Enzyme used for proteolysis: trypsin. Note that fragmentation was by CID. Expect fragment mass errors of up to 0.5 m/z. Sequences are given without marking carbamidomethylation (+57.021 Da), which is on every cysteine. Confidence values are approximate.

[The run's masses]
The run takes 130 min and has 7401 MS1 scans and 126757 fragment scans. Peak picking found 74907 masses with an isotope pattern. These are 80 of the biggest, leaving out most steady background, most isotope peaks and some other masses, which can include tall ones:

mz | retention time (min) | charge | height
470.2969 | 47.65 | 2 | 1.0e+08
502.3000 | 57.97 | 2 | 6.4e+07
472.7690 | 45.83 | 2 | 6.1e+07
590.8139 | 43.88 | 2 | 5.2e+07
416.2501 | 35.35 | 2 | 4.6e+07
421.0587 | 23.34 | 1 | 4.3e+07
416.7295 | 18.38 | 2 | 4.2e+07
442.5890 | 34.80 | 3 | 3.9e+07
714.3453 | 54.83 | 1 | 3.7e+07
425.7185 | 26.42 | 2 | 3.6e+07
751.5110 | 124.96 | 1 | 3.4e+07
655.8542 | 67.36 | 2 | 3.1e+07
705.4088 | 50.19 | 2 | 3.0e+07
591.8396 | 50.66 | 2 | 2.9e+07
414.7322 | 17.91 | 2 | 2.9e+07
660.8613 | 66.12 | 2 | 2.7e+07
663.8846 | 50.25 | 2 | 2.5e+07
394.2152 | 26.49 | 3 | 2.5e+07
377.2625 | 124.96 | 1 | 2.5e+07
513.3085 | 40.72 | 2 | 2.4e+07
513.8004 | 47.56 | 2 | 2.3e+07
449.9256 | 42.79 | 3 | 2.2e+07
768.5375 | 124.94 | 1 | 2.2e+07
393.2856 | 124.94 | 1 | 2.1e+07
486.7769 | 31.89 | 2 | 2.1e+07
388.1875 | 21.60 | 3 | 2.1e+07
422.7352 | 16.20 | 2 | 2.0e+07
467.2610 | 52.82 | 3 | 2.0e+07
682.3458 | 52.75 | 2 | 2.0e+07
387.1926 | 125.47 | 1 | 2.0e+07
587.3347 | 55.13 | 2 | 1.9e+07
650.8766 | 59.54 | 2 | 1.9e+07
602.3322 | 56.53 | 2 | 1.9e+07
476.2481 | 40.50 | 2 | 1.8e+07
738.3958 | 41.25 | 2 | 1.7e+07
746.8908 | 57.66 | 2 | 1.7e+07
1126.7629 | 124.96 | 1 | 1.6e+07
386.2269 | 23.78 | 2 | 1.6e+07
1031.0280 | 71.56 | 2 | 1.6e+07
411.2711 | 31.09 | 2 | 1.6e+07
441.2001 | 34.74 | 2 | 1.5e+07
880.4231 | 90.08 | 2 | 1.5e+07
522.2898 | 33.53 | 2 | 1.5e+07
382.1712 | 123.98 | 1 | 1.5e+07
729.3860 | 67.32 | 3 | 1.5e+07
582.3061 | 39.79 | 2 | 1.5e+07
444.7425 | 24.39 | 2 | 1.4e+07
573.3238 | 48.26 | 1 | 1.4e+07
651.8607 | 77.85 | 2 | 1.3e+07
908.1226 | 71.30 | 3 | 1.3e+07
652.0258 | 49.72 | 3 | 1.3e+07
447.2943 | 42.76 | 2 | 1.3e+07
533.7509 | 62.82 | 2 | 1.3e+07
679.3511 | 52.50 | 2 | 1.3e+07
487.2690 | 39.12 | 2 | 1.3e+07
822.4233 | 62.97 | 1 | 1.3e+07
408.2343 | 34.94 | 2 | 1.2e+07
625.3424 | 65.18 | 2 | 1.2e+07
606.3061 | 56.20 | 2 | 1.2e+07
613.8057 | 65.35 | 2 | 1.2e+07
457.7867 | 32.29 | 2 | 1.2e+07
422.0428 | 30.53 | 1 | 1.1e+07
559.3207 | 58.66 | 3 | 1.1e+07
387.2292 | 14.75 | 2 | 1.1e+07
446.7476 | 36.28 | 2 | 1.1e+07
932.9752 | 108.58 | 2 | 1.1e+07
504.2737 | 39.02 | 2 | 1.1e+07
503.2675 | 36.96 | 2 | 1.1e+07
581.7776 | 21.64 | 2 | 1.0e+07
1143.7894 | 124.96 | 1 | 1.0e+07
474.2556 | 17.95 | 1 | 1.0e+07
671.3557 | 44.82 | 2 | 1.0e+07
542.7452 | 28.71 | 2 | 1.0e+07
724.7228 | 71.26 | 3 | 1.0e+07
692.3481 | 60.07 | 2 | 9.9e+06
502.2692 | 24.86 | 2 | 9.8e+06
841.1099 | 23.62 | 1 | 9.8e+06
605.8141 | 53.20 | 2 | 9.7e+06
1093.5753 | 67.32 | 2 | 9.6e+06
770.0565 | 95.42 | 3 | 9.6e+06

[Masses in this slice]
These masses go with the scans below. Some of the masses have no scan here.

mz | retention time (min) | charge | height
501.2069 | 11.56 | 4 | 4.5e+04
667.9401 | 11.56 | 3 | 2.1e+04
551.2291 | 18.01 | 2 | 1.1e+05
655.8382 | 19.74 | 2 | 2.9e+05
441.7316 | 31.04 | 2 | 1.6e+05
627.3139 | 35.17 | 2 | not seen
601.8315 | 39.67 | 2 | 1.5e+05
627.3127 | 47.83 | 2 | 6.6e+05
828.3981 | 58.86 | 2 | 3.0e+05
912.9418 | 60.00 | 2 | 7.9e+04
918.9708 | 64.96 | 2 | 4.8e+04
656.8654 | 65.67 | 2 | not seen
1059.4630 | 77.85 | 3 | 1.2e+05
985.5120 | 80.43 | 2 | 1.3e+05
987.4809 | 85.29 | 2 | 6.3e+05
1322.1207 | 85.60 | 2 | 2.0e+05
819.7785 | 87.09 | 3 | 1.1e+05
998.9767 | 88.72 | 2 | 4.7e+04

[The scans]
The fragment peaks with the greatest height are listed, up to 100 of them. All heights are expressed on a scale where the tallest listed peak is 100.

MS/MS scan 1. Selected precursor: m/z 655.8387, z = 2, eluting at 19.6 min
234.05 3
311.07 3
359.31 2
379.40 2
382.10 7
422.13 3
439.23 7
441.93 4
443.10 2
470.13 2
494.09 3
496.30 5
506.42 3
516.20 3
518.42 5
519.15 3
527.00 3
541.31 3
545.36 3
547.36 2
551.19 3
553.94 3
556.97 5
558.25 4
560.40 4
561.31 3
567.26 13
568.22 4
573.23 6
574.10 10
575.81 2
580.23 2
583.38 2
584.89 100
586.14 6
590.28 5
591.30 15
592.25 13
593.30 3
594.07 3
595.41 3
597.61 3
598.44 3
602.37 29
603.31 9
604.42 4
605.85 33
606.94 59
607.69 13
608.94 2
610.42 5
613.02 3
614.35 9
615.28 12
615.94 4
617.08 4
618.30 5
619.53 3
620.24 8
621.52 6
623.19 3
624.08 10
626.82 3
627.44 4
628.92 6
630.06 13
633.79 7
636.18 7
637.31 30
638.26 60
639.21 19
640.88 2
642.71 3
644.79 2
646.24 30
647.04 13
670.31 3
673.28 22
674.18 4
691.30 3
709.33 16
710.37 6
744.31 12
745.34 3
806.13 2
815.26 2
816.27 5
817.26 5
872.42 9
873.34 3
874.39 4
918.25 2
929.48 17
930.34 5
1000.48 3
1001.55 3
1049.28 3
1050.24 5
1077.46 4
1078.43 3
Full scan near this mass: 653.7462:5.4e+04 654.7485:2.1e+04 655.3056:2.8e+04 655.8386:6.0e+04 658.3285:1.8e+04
Best match: AAPAAGGAAAPAAESK, probability 0.99
Ions assigned: y2 (234.05), b4 (311.07), b5 (382.10), b6 (439.23), b7 (496.30), b8 (567.26), b8 M+1 (568.22), y14^2+ (584.89), y6 (602.37), y6 M+1 (603.31), b9 (638.26), b9 M+1 (639.21), y7 (673.28), y7 M+1 (674.18), b10-H2O (691.30), b10 (709.33), b10 M+1 (710.37), y8 (744.31), y8 M+1 (745.34), y10 (872.42), y10 M+1 (873.34), y11 (929.48), y11 M+1 (930.34), y12 (1000.48), b14 (1077.46), b14 M+1 (1078.43)

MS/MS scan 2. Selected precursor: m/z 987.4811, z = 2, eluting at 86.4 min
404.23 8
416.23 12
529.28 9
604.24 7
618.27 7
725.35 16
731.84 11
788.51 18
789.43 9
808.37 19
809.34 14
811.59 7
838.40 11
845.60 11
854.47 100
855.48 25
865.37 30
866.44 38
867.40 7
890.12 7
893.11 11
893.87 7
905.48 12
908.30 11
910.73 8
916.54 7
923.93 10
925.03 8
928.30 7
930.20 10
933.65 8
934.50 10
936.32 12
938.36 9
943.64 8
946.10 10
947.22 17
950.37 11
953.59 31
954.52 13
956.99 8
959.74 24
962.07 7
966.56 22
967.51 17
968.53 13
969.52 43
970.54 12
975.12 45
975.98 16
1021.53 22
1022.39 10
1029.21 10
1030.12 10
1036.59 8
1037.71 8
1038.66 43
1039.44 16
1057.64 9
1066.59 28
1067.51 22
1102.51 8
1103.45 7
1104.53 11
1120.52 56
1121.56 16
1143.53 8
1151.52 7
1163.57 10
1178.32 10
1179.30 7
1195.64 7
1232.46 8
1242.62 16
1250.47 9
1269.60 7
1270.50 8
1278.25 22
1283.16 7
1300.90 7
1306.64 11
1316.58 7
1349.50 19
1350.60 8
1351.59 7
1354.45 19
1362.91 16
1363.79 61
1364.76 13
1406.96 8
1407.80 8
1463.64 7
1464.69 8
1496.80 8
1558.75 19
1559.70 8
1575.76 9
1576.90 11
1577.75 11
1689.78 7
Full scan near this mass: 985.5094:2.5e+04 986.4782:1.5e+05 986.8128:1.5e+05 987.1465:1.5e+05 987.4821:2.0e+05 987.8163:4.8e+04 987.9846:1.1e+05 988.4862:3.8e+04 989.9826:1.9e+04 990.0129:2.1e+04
Best match: DSGAFDWEIVPVEIPSGR, probability 0.99
Ions assigned: y4 (416.23), y5 (529.28), y8 (854.47), y8 M+1 (855.48), b8 (908.30), y17^2+ (930.20), y9 (953.59), y9 M+1 (954.52), b9 (1021.53), b9 M+1 (1022.39), y10 (1066.59), y10 M+1 (1067.51), b10-H2O (1102.51), b10-H2O M+1 (1103.45), b10 (1120.52), b10 M+1 (1121.56), y11 (1195.64), b12 (1316.58), y12-H2O (1363.79), y13 (1496.80), b14 (1558.75), b14 M+1 (1559.70)

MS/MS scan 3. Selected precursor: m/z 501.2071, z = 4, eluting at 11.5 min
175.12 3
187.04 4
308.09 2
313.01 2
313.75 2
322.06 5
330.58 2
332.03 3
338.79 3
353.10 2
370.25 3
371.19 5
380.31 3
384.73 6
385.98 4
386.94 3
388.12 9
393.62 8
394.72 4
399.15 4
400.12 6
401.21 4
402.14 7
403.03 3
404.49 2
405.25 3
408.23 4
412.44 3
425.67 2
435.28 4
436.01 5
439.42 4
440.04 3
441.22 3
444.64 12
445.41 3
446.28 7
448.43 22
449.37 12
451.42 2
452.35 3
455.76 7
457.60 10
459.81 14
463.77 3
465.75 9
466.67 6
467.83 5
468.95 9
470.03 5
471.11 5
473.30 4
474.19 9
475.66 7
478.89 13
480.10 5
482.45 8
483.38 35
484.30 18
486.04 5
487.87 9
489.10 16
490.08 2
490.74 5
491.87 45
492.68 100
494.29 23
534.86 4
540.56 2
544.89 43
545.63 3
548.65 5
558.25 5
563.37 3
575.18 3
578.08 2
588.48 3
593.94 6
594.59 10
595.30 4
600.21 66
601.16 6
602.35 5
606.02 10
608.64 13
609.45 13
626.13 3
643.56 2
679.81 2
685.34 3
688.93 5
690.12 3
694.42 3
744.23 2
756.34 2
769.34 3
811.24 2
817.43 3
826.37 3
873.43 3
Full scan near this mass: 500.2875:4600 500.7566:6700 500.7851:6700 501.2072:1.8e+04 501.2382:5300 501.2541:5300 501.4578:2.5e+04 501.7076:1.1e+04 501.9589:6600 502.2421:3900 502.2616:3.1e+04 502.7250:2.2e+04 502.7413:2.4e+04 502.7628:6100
Best match: GEQHSSCQTVQHQCCR, probability 0.99
Ions assigned: y1 (175.12), b2 (187.04), b7^2+ (393.62), y6^2+ (444.64), b8^2+ (457.60), y10^3+ (459.81), y7^2+ (494.29), y8^2+ (544.89), y14^3+ or y4-NH3 (606.02), y9^2+ (608.64)

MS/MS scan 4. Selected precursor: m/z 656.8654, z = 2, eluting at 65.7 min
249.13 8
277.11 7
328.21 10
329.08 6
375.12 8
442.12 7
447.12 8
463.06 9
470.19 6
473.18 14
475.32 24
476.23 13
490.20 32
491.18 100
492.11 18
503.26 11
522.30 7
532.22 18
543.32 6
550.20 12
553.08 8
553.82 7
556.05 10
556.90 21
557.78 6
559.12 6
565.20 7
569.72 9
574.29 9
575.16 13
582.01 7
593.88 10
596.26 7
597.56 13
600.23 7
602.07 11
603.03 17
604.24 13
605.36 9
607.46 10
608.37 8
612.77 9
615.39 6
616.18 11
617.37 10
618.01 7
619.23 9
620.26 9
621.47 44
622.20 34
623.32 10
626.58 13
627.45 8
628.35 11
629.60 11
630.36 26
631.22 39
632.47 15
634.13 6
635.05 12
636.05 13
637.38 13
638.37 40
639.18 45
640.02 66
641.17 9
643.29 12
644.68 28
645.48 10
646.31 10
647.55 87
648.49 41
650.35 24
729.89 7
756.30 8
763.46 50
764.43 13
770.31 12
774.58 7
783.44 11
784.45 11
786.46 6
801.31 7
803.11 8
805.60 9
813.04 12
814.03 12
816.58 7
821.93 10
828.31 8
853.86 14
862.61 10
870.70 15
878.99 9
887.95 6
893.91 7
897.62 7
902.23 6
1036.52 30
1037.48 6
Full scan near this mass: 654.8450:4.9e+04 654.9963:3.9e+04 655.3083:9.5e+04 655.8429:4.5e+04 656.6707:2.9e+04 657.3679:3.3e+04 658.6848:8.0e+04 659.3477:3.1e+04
Best match: YLSSVLFQSIR, probability 0.95
Ions assigned: a2 (249.13), b2 (277.11), y3 (375.12), y8^2+ (475.32), y4 (503.26), a5 (522.30), b5-H2O (532.22), b5 (550.20), p-H2O^2+ (647.55), y5 (650.35), y6 (763.46), y6 M+1 (764.43), y7 (862.61), y9 (1036.52), y9 M+1 (1037.48)

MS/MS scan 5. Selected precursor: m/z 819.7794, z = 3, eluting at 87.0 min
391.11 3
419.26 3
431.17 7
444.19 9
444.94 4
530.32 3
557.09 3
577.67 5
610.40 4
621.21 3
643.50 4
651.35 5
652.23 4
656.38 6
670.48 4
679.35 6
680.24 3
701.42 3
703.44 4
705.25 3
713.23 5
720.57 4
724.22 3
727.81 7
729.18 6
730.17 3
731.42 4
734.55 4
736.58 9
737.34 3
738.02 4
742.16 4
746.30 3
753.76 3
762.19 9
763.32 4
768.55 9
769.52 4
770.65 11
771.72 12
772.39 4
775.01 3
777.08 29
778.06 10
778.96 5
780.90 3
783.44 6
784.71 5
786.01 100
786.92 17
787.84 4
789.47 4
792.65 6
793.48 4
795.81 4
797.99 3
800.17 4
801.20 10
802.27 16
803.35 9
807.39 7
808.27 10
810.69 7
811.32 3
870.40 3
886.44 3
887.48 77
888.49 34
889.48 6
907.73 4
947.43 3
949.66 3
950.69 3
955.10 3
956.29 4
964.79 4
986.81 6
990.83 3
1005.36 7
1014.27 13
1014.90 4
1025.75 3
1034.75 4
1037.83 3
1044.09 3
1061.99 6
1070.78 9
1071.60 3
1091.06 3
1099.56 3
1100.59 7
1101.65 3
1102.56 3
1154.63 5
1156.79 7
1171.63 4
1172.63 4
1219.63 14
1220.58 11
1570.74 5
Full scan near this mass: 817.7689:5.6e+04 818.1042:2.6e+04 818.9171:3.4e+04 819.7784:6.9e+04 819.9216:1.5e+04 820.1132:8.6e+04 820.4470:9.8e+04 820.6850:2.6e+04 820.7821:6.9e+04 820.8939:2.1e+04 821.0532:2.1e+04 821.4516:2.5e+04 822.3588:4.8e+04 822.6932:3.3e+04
Best match: KELDGLLSDDSLANVPFLVLGNK, probability 0.99
Ions assigned: y4 (431.17), y8^2+ (444.19), y5 (530.32), y6 (643.50), b6 (656.38), b14^2+ (736.58), b15-H2O^2+ (777.08), b15^2+ (786.01), y15^2+ (801.20), y8 (887.48), y8 M+1 (888.49), b19^2+ (1014.27), y20^2+ (1044.09), b20^2+ (1070.78), y11 (1171.63), y11 M+1 (1172.63), b15 (1570.74)

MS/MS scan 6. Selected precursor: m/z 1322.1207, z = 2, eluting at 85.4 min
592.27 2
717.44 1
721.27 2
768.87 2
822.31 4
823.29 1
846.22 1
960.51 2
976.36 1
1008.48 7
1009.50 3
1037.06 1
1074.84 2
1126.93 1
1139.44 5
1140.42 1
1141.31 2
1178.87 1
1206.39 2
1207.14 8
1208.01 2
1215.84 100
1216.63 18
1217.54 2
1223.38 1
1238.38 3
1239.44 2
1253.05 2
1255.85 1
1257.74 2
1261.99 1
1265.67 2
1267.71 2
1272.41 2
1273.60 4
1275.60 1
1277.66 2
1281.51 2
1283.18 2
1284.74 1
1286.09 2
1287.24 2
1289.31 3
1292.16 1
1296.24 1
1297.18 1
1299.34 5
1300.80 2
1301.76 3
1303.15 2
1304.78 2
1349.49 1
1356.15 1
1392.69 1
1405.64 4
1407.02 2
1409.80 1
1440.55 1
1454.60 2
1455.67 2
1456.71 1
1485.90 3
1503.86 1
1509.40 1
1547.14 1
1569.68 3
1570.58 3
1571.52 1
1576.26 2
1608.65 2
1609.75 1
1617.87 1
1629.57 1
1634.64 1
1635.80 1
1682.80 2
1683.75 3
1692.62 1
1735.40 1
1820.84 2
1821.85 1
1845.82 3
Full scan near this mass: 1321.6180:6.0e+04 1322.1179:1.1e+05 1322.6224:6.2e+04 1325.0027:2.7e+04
Best match: LVPFNPEYLDESVMWTESSDVGK at M+1, probability 0.99
Ions assigned: y6 (592.27), y8 (822.31), y8 M+1 (823.29), y9 (1008.48), y9 M+1 (1009.50), y10 (1139.44), y10 M+1 (1140.42), y21^2+ (1215.84), y13 (1454.60), y14 (1569.68), y14 M+1 (1570.58), y15 (1682.80), y15 M+1 (1683.75), b15 (1820.84), b15 M+1 (1821.85), y16 (1845.82)

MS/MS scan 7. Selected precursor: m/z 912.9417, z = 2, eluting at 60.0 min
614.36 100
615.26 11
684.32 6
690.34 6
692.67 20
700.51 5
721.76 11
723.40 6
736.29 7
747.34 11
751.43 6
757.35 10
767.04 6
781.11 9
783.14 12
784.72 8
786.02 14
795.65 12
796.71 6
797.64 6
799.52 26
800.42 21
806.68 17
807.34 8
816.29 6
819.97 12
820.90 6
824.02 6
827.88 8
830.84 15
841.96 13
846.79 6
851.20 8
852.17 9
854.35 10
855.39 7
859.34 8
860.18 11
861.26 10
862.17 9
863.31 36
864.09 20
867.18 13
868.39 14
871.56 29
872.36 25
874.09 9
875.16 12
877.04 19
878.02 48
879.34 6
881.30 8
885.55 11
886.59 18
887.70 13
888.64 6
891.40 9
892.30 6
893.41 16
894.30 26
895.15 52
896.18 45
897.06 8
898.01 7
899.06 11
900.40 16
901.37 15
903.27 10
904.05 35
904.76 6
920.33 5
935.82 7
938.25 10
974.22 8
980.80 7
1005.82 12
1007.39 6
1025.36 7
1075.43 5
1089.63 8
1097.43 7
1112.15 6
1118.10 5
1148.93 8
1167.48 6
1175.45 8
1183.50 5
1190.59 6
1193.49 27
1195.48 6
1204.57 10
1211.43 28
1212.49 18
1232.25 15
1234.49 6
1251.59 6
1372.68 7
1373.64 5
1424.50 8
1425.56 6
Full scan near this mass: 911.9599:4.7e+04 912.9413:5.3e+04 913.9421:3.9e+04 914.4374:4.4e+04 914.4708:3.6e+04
Best match: VLTSGYDDSSWPLQTR, probability 0.99
Ions assigned: y5 (614.36), y5 M+1 (615.26), b7 (736.29), y15^2+ (863.31), p-H2O^2+ (904.05), b9-H2O (920.33), b9 (938.25), b10-H2O (1007.39), b10 (1025.36), y9 (1089.63), b11-H2O (1193.49), y10 (1204.57), b11 (1211.43), b11 M+1 (1212.49), y12 (1424.50), y12 M+1 (1425.56)

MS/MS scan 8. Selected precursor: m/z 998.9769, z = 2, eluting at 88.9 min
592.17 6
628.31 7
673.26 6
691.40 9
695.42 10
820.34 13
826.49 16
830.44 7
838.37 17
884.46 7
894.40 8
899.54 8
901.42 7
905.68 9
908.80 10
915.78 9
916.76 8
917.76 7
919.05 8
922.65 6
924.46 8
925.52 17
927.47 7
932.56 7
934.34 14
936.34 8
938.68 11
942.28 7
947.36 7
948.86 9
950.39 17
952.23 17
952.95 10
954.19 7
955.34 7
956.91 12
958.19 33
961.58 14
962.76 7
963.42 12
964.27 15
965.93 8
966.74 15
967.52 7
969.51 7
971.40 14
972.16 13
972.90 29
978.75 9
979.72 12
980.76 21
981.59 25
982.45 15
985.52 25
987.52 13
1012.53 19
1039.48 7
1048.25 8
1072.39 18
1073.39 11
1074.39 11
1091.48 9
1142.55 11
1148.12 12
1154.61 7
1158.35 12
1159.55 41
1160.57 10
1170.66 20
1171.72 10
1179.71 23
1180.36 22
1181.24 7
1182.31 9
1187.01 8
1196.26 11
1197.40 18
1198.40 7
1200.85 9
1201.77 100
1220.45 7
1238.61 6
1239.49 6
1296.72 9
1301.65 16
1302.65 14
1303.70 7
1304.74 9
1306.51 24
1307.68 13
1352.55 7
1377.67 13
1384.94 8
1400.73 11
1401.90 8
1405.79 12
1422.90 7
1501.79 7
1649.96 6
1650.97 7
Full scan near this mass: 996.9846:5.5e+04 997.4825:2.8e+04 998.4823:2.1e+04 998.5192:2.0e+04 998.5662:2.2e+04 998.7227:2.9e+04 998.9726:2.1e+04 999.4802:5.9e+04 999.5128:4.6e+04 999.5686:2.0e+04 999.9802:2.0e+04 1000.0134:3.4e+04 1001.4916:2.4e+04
Best match: FAGSQEAFFSSFVNSMIK, probability 0.90
Ions assigned: y6 or b7 (691.40), b8-H2O or y7-H2O (820.34), b8 or y7 (838.37), y8 (925.52), b9 (985.52), y9 (1012.53), b10 (1072.39), b10 M+1 (1073.39), b11-NH3 or y10-NH3 (1142.55), y10 (1159.55), y10 M+1 (1160.57), b12 or y11 (1306.51), y12 (1377.67), b13 (1405.79), b14-H2O (1501.79)

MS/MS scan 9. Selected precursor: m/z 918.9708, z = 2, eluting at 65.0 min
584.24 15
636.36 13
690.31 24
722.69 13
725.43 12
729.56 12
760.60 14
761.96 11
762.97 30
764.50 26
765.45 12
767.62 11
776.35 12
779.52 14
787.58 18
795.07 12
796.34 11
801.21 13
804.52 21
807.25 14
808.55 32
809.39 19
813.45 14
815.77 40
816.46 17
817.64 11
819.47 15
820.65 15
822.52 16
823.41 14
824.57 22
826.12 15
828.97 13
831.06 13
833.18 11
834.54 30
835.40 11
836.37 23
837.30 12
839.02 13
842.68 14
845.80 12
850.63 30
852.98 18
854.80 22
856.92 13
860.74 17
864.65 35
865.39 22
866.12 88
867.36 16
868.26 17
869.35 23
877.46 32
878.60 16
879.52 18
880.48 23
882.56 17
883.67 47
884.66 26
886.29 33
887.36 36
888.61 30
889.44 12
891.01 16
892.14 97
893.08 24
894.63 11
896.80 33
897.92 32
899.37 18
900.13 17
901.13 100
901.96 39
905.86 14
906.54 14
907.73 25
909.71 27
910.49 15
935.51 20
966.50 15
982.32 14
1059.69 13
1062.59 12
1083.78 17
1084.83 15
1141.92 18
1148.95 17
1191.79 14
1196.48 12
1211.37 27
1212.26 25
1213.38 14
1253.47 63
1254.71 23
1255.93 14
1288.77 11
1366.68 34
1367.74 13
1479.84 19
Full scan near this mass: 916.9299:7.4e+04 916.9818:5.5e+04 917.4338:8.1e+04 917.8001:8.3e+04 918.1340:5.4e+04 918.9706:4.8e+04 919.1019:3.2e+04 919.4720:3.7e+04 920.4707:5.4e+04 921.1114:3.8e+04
Best match: YGHIIGTEYLSDLVEK, probability 0.90
Ions assigned: b5 (584.24), y6 (690.31), y8 (966.50), y10 (1196.48), y11 (1253.47), y12 (1366.68), y12 M+1 (1367.74), y13 (1479.84)

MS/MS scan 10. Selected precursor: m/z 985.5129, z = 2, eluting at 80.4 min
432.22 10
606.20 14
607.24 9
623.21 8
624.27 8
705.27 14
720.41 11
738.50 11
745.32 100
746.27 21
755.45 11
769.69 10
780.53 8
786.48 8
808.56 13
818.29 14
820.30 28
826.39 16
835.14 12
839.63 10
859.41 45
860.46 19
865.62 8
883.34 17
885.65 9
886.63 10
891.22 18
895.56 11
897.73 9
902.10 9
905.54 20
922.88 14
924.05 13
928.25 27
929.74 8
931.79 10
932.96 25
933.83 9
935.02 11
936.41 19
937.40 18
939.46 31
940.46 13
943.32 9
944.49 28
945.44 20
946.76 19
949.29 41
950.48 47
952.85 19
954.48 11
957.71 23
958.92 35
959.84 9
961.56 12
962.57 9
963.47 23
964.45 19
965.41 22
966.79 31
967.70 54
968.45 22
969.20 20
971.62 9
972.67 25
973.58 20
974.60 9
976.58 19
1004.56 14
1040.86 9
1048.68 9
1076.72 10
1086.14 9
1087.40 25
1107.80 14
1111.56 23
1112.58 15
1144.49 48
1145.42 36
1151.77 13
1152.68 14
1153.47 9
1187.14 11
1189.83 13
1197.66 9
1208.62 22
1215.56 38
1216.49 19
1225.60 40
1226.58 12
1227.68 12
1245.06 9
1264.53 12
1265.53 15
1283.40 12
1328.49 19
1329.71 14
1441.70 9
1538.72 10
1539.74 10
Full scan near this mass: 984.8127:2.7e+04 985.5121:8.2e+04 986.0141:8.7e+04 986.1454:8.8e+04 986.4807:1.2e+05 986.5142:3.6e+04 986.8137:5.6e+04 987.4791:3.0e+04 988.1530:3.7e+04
Best match: STILNLLAGDLNPSEGEAR, probability 0.99
Ions assigned: y4 (432.22), b6-H2O (624.27), b7-NH3 (738.50), y7 (745.32), y7 M+1 (746.27), b7 (755.45), b8-H2O (808.56), b8 (826.39), y16^2+ (835.14), y8 (859.41), y8 M+1 (860.46), y9-H2O (954.48), p-H2O^2+ (976.58), y10 (1087.40), b11 (1111.56), b11 M+1 (1112.58), y11 (1144.49), y11 M+1 (1145.42), b12-NH3 (1208.62), y12 (1215.56), y12 M+1 (1216.49), b12 (1225.60), b12 M+1 (1226.58), y13 (1328.49), y14 (1441.70), b15 or y15-NH3 (1538.72)

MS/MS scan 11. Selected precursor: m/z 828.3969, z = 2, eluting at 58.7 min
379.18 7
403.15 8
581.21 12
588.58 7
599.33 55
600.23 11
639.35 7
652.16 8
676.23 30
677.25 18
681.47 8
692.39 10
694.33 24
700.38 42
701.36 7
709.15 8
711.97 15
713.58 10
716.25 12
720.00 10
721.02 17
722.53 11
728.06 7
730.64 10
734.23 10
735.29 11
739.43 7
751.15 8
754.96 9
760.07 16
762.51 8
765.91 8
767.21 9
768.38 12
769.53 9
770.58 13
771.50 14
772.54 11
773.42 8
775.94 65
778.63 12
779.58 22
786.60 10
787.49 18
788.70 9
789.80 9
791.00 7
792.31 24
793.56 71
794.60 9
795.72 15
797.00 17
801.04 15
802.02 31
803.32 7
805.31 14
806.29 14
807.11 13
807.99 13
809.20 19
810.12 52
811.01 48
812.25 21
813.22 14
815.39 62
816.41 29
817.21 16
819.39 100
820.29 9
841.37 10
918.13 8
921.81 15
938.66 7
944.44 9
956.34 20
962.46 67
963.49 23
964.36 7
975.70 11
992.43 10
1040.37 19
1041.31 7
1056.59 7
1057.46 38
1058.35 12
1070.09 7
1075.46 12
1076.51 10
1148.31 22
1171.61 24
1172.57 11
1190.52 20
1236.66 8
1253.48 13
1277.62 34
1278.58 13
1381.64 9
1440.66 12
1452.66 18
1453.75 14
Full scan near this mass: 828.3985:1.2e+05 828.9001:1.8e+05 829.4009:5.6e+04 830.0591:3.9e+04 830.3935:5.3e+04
Best match: NTYSDLFDTPVQAGK, probability 0.99
Ions assigned: b3 (379.18), y4 (403.15), b5 (581.21), y6 (599.33), y6 M+1 (600.23), y12^2+ (639.35), b6-H2O (676.23), b6 (694.33), y7 (700.38), y7 M+1 (701.36), y13^2+ (721.02), y14-H2O^2+ (762.51), y14^2+ (771.50), y8 (815.39), y8 M+1 (816.41), p-H2O^2+ (819.39), b7 (841.37), y9-H2O (944.44), b8 (956.34), y9 (962.46), y9 M+1 (963.49), b9-NH3 (1040.37), b9-NH3 M+1 (1041.31), b9 (1057.46), b9 M+1 (1058.35), y10 (1075.46), y10 M+1 (1076.51), y11 (1190.52), b11 (1253.48), y12 (1277.62), y12 M+1 (1278.58), b12 (1381.64), y13 (1440.66), b13 (1452.66), b13 M+1 (1453.75)

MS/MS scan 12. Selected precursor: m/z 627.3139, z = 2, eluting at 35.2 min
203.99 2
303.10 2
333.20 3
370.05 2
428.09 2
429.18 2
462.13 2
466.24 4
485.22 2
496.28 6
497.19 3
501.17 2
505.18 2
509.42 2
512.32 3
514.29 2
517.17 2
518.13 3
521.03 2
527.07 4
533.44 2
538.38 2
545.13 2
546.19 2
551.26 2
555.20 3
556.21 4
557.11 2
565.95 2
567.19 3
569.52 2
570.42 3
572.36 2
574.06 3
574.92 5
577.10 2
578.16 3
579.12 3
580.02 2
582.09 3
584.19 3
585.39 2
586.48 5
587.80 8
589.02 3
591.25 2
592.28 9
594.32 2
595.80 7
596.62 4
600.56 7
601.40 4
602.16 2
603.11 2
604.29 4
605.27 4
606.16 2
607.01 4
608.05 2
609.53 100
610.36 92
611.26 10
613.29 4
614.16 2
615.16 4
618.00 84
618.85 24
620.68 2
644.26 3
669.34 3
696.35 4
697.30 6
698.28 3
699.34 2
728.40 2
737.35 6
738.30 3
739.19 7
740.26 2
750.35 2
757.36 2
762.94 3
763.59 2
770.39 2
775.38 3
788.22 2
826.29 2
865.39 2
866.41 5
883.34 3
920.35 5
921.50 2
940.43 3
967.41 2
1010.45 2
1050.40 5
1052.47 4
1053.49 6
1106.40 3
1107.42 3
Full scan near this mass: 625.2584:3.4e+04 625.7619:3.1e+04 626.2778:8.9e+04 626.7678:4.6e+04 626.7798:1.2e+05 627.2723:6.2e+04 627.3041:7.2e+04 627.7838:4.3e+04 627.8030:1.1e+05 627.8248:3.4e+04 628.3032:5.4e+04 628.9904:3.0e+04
Best match: ISSTCLYGGAPK, probability 0.95
Ions assigned: y5 (429.18), y6 (592.28), p-H2O^2+ (618.00), b6-H2O (644.26), b10 (1010.45), y10 (1053.49)

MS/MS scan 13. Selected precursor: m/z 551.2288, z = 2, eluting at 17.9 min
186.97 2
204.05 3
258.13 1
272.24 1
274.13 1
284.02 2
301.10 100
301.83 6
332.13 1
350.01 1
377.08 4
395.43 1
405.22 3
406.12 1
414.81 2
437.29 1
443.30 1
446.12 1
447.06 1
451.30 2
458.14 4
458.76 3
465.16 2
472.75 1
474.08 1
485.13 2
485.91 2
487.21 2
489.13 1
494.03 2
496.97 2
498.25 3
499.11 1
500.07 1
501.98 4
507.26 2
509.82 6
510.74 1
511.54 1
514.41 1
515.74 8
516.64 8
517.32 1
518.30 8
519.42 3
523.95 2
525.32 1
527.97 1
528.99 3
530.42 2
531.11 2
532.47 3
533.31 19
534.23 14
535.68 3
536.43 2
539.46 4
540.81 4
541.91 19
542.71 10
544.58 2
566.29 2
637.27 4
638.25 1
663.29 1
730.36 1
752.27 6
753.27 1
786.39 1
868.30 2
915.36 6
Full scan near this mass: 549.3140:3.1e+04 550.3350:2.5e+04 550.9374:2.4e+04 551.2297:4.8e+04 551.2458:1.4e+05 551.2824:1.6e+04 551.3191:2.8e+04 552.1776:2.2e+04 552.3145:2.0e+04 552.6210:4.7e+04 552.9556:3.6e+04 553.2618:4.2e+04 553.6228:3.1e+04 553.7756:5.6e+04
Best match: ADYDACTASK, probability 0.95
Ions assigned: b2 (186.97), y8^2+ (458.14), b4 (465.16), y9^2+ (515.74), b5-H2O (518.30), b5-H2O M+1 (519.42), p-H2O^2+ (541.91), y5 (566.29), y6 (637.27), y6 M+1 (638.25), y7 (752.27), y7 M+1 (753.27), y8 (915.36)

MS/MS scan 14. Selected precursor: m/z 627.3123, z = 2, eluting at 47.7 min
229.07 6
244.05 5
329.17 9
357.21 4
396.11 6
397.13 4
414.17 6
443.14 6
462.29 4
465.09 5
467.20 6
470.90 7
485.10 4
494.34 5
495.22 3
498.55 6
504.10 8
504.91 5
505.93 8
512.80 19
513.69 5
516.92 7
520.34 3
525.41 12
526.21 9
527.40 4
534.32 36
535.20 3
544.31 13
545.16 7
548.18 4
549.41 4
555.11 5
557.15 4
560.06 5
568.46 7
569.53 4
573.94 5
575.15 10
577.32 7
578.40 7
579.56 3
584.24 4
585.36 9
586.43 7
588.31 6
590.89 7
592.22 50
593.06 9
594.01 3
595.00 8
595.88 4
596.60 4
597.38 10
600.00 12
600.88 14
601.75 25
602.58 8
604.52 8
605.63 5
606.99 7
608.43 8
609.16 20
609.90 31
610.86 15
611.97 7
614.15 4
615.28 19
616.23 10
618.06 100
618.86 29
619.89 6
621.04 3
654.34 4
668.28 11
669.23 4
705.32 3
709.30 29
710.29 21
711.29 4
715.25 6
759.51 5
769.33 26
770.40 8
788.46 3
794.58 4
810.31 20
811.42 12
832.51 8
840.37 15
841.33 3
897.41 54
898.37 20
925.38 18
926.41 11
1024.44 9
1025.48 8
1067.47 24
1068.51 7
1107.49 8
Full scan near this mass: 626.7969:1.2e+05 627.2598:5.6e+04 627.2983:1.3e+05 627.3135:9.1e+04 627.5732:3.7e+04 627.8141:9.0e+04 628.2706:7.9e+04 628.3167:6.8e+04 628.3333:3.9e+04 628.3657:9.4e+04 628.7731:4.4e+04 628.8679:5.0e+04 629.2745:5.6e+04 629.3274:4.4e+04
Best match: SVGLGATCDFVK, probability 0.99
Ions assigned: b3 (244.05), a4 (329.17), b4 (357.21), b5-H2O (396.11), b5 (414.17), b6-H2O (467.20), y9^2+ (505.93), y10-H2O^2+ (525.41), y10^2+ (534.32), p-H2O^2+ (618.06), y5 (668.28), y5 M+1 (669.23), y6 (769.33), y6 M+1 (770.40), y7 (840.37), y7 M+1 (841.33), y8 (897.41), y8 M+1 (898.37), y10 (1067.47), y10 M+1 (1068.51), b11 (1107.49)

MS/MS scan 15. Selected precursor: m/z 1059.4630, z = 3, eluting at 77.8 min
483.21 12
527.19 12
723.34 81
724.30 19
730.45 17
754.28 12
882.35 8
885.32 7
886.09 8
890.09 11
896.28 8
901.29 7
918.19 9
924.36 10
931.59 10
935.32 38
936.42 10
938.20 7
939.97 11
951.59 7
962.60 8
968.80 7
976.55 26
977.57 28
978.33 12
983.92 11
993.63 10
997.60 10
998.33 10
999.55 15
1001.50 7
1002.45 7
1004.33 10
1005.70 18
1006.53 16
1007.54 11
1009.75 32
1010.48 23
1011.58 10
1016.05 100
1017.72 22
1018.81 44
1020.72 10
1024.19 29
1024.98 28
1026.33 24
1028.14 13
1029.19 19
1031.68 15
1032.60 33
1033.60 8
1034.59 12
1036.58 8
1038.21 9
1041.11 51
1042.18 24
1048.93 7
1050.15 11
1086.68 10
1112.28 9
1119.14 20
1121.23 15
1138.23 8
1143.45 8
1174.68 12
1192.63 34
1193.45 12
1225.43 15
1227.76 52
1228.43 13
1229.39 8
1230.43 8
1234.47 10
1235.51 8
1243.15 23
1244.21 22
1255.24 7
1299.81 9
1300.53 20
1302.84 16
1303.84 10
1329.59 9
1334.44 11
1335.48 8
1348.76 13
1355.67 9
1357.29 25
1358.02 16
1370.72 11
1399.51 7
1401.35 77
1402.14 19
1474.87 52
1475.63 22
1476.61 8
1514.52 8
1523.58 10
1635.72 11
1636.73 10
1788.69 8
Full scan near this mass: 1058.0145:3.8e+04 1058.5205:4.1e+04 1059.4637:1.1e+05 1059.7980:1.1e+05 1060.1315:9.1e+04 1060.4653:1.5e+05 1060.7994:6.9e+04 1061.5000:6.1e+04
Best match: MPFSDNTFDAVYAIEATCHAPDPVGCYK, probability 0.99
Ions assigned: y4 (527.19), y6 (723.34), y6 M+1 (724.30), y16-H2O^2+ (886.09), y8 (935.32), y8 M+1 (936.42), y17^2+ (976.55), y27^3+ (1016.05), y18^2+ (1026.33), y20^2+ (1119.14), y10 (1143.45), y21^2+ (1192.63), b11 (1225.43), b22^2+ (1227.76), y22^2+ (1243.15), y23^2+ (1300.53), y24^2+ (1358.02), y25^2+ (1401.35), y26^2+ (1474.87), y27^2+ (1523.58), y16 (1788.69)

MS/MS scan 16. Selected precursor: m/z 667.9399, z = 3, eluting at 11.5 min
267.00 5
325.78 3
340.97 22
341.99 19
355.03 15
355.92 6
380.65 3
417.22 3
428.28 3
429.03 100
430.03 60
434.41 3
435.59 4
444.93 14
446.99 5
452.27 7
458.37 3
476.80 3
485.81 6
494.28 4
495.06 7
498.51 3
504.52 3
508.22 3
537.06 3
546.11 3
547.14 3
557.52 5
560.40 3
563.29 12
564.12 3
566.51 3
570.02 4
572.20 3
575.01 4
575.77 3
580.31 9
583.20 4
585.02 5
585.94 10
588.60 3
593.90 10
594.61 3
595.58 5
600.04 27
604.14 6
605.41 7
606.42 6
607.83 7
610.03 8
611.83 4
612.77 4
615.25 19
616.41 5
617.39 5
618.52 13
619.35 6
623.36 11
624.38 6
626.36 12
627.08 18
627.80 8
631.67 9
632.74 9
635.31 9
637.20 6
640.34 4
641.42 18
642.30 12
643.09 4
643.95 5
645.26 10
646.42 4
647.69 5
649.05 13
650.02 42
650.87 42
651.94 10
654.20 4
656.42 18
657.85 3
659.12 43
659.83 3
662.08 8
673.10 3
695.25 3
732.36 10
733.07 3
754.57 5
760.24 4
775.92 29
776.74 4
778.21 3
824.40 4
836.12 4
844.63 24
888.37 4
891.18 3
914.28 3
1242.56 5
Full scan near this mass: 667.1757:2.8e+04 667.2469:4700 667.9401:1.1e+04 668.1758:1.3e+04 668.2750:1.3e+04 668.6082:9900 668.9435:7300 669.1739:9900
Best match: GEQHSSCQTVQHQCCR, probability 0.99
Ions assigned: y6^2+ (444.93), b4 (452.27), y3 (495.06), y13^3+ (563.29), b15^3+ (610.03), y4 (623.36), y4 M+1 (624.38), b6 (626.36), y15^3+ (649.05), p-H2O^3+ (662.08), y11^2+ (732.36), y5 (760.24), y12^2+ (775.92), y13^2+ (844.63), y6 (888.37), b11 (1242.56)

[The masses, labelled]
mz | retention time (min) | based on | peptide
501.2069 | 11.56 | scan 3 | GEQHSSCQTVQHQCCR
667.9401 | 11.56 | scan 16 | GEQHSSCQTVQHQCCR
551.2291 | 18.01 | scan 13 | ADYDACTASK
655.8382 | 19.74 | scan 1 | AAPAAGGAAAPAAESK
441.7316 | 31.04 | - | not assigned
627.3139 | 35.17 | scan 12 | ISSTCLYGGAPK
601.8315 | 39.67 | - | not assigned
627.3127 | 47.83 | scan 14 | SVGLGATCDFVK
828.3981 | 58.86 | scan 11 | NTYSDLFDTPVQAGK
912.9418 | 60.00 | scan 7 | VLTSGYDDSSWPLQTR
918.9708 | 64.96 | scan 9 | YGHIIGTEYLSDLVEK
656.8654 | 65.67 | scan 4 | YLSSVLFQSIR
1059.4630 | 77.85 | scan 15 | MPFSDNTFDAVYAIEATCHAPDPVGCYK
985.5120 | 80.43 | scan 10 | STILNLLAGDLNPSEGEAR
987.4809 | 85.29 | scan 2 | DSGAFDWEIVPVEIPSGR
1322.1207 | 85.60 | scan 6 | LVPFNPEYLDESVMWTESSDVGK at M+1
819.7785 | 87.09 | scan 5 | KELDGLLSDDSLANVPFLVLGNK
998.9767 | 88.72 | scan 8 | FAGSQEAFFSSFVNSMIK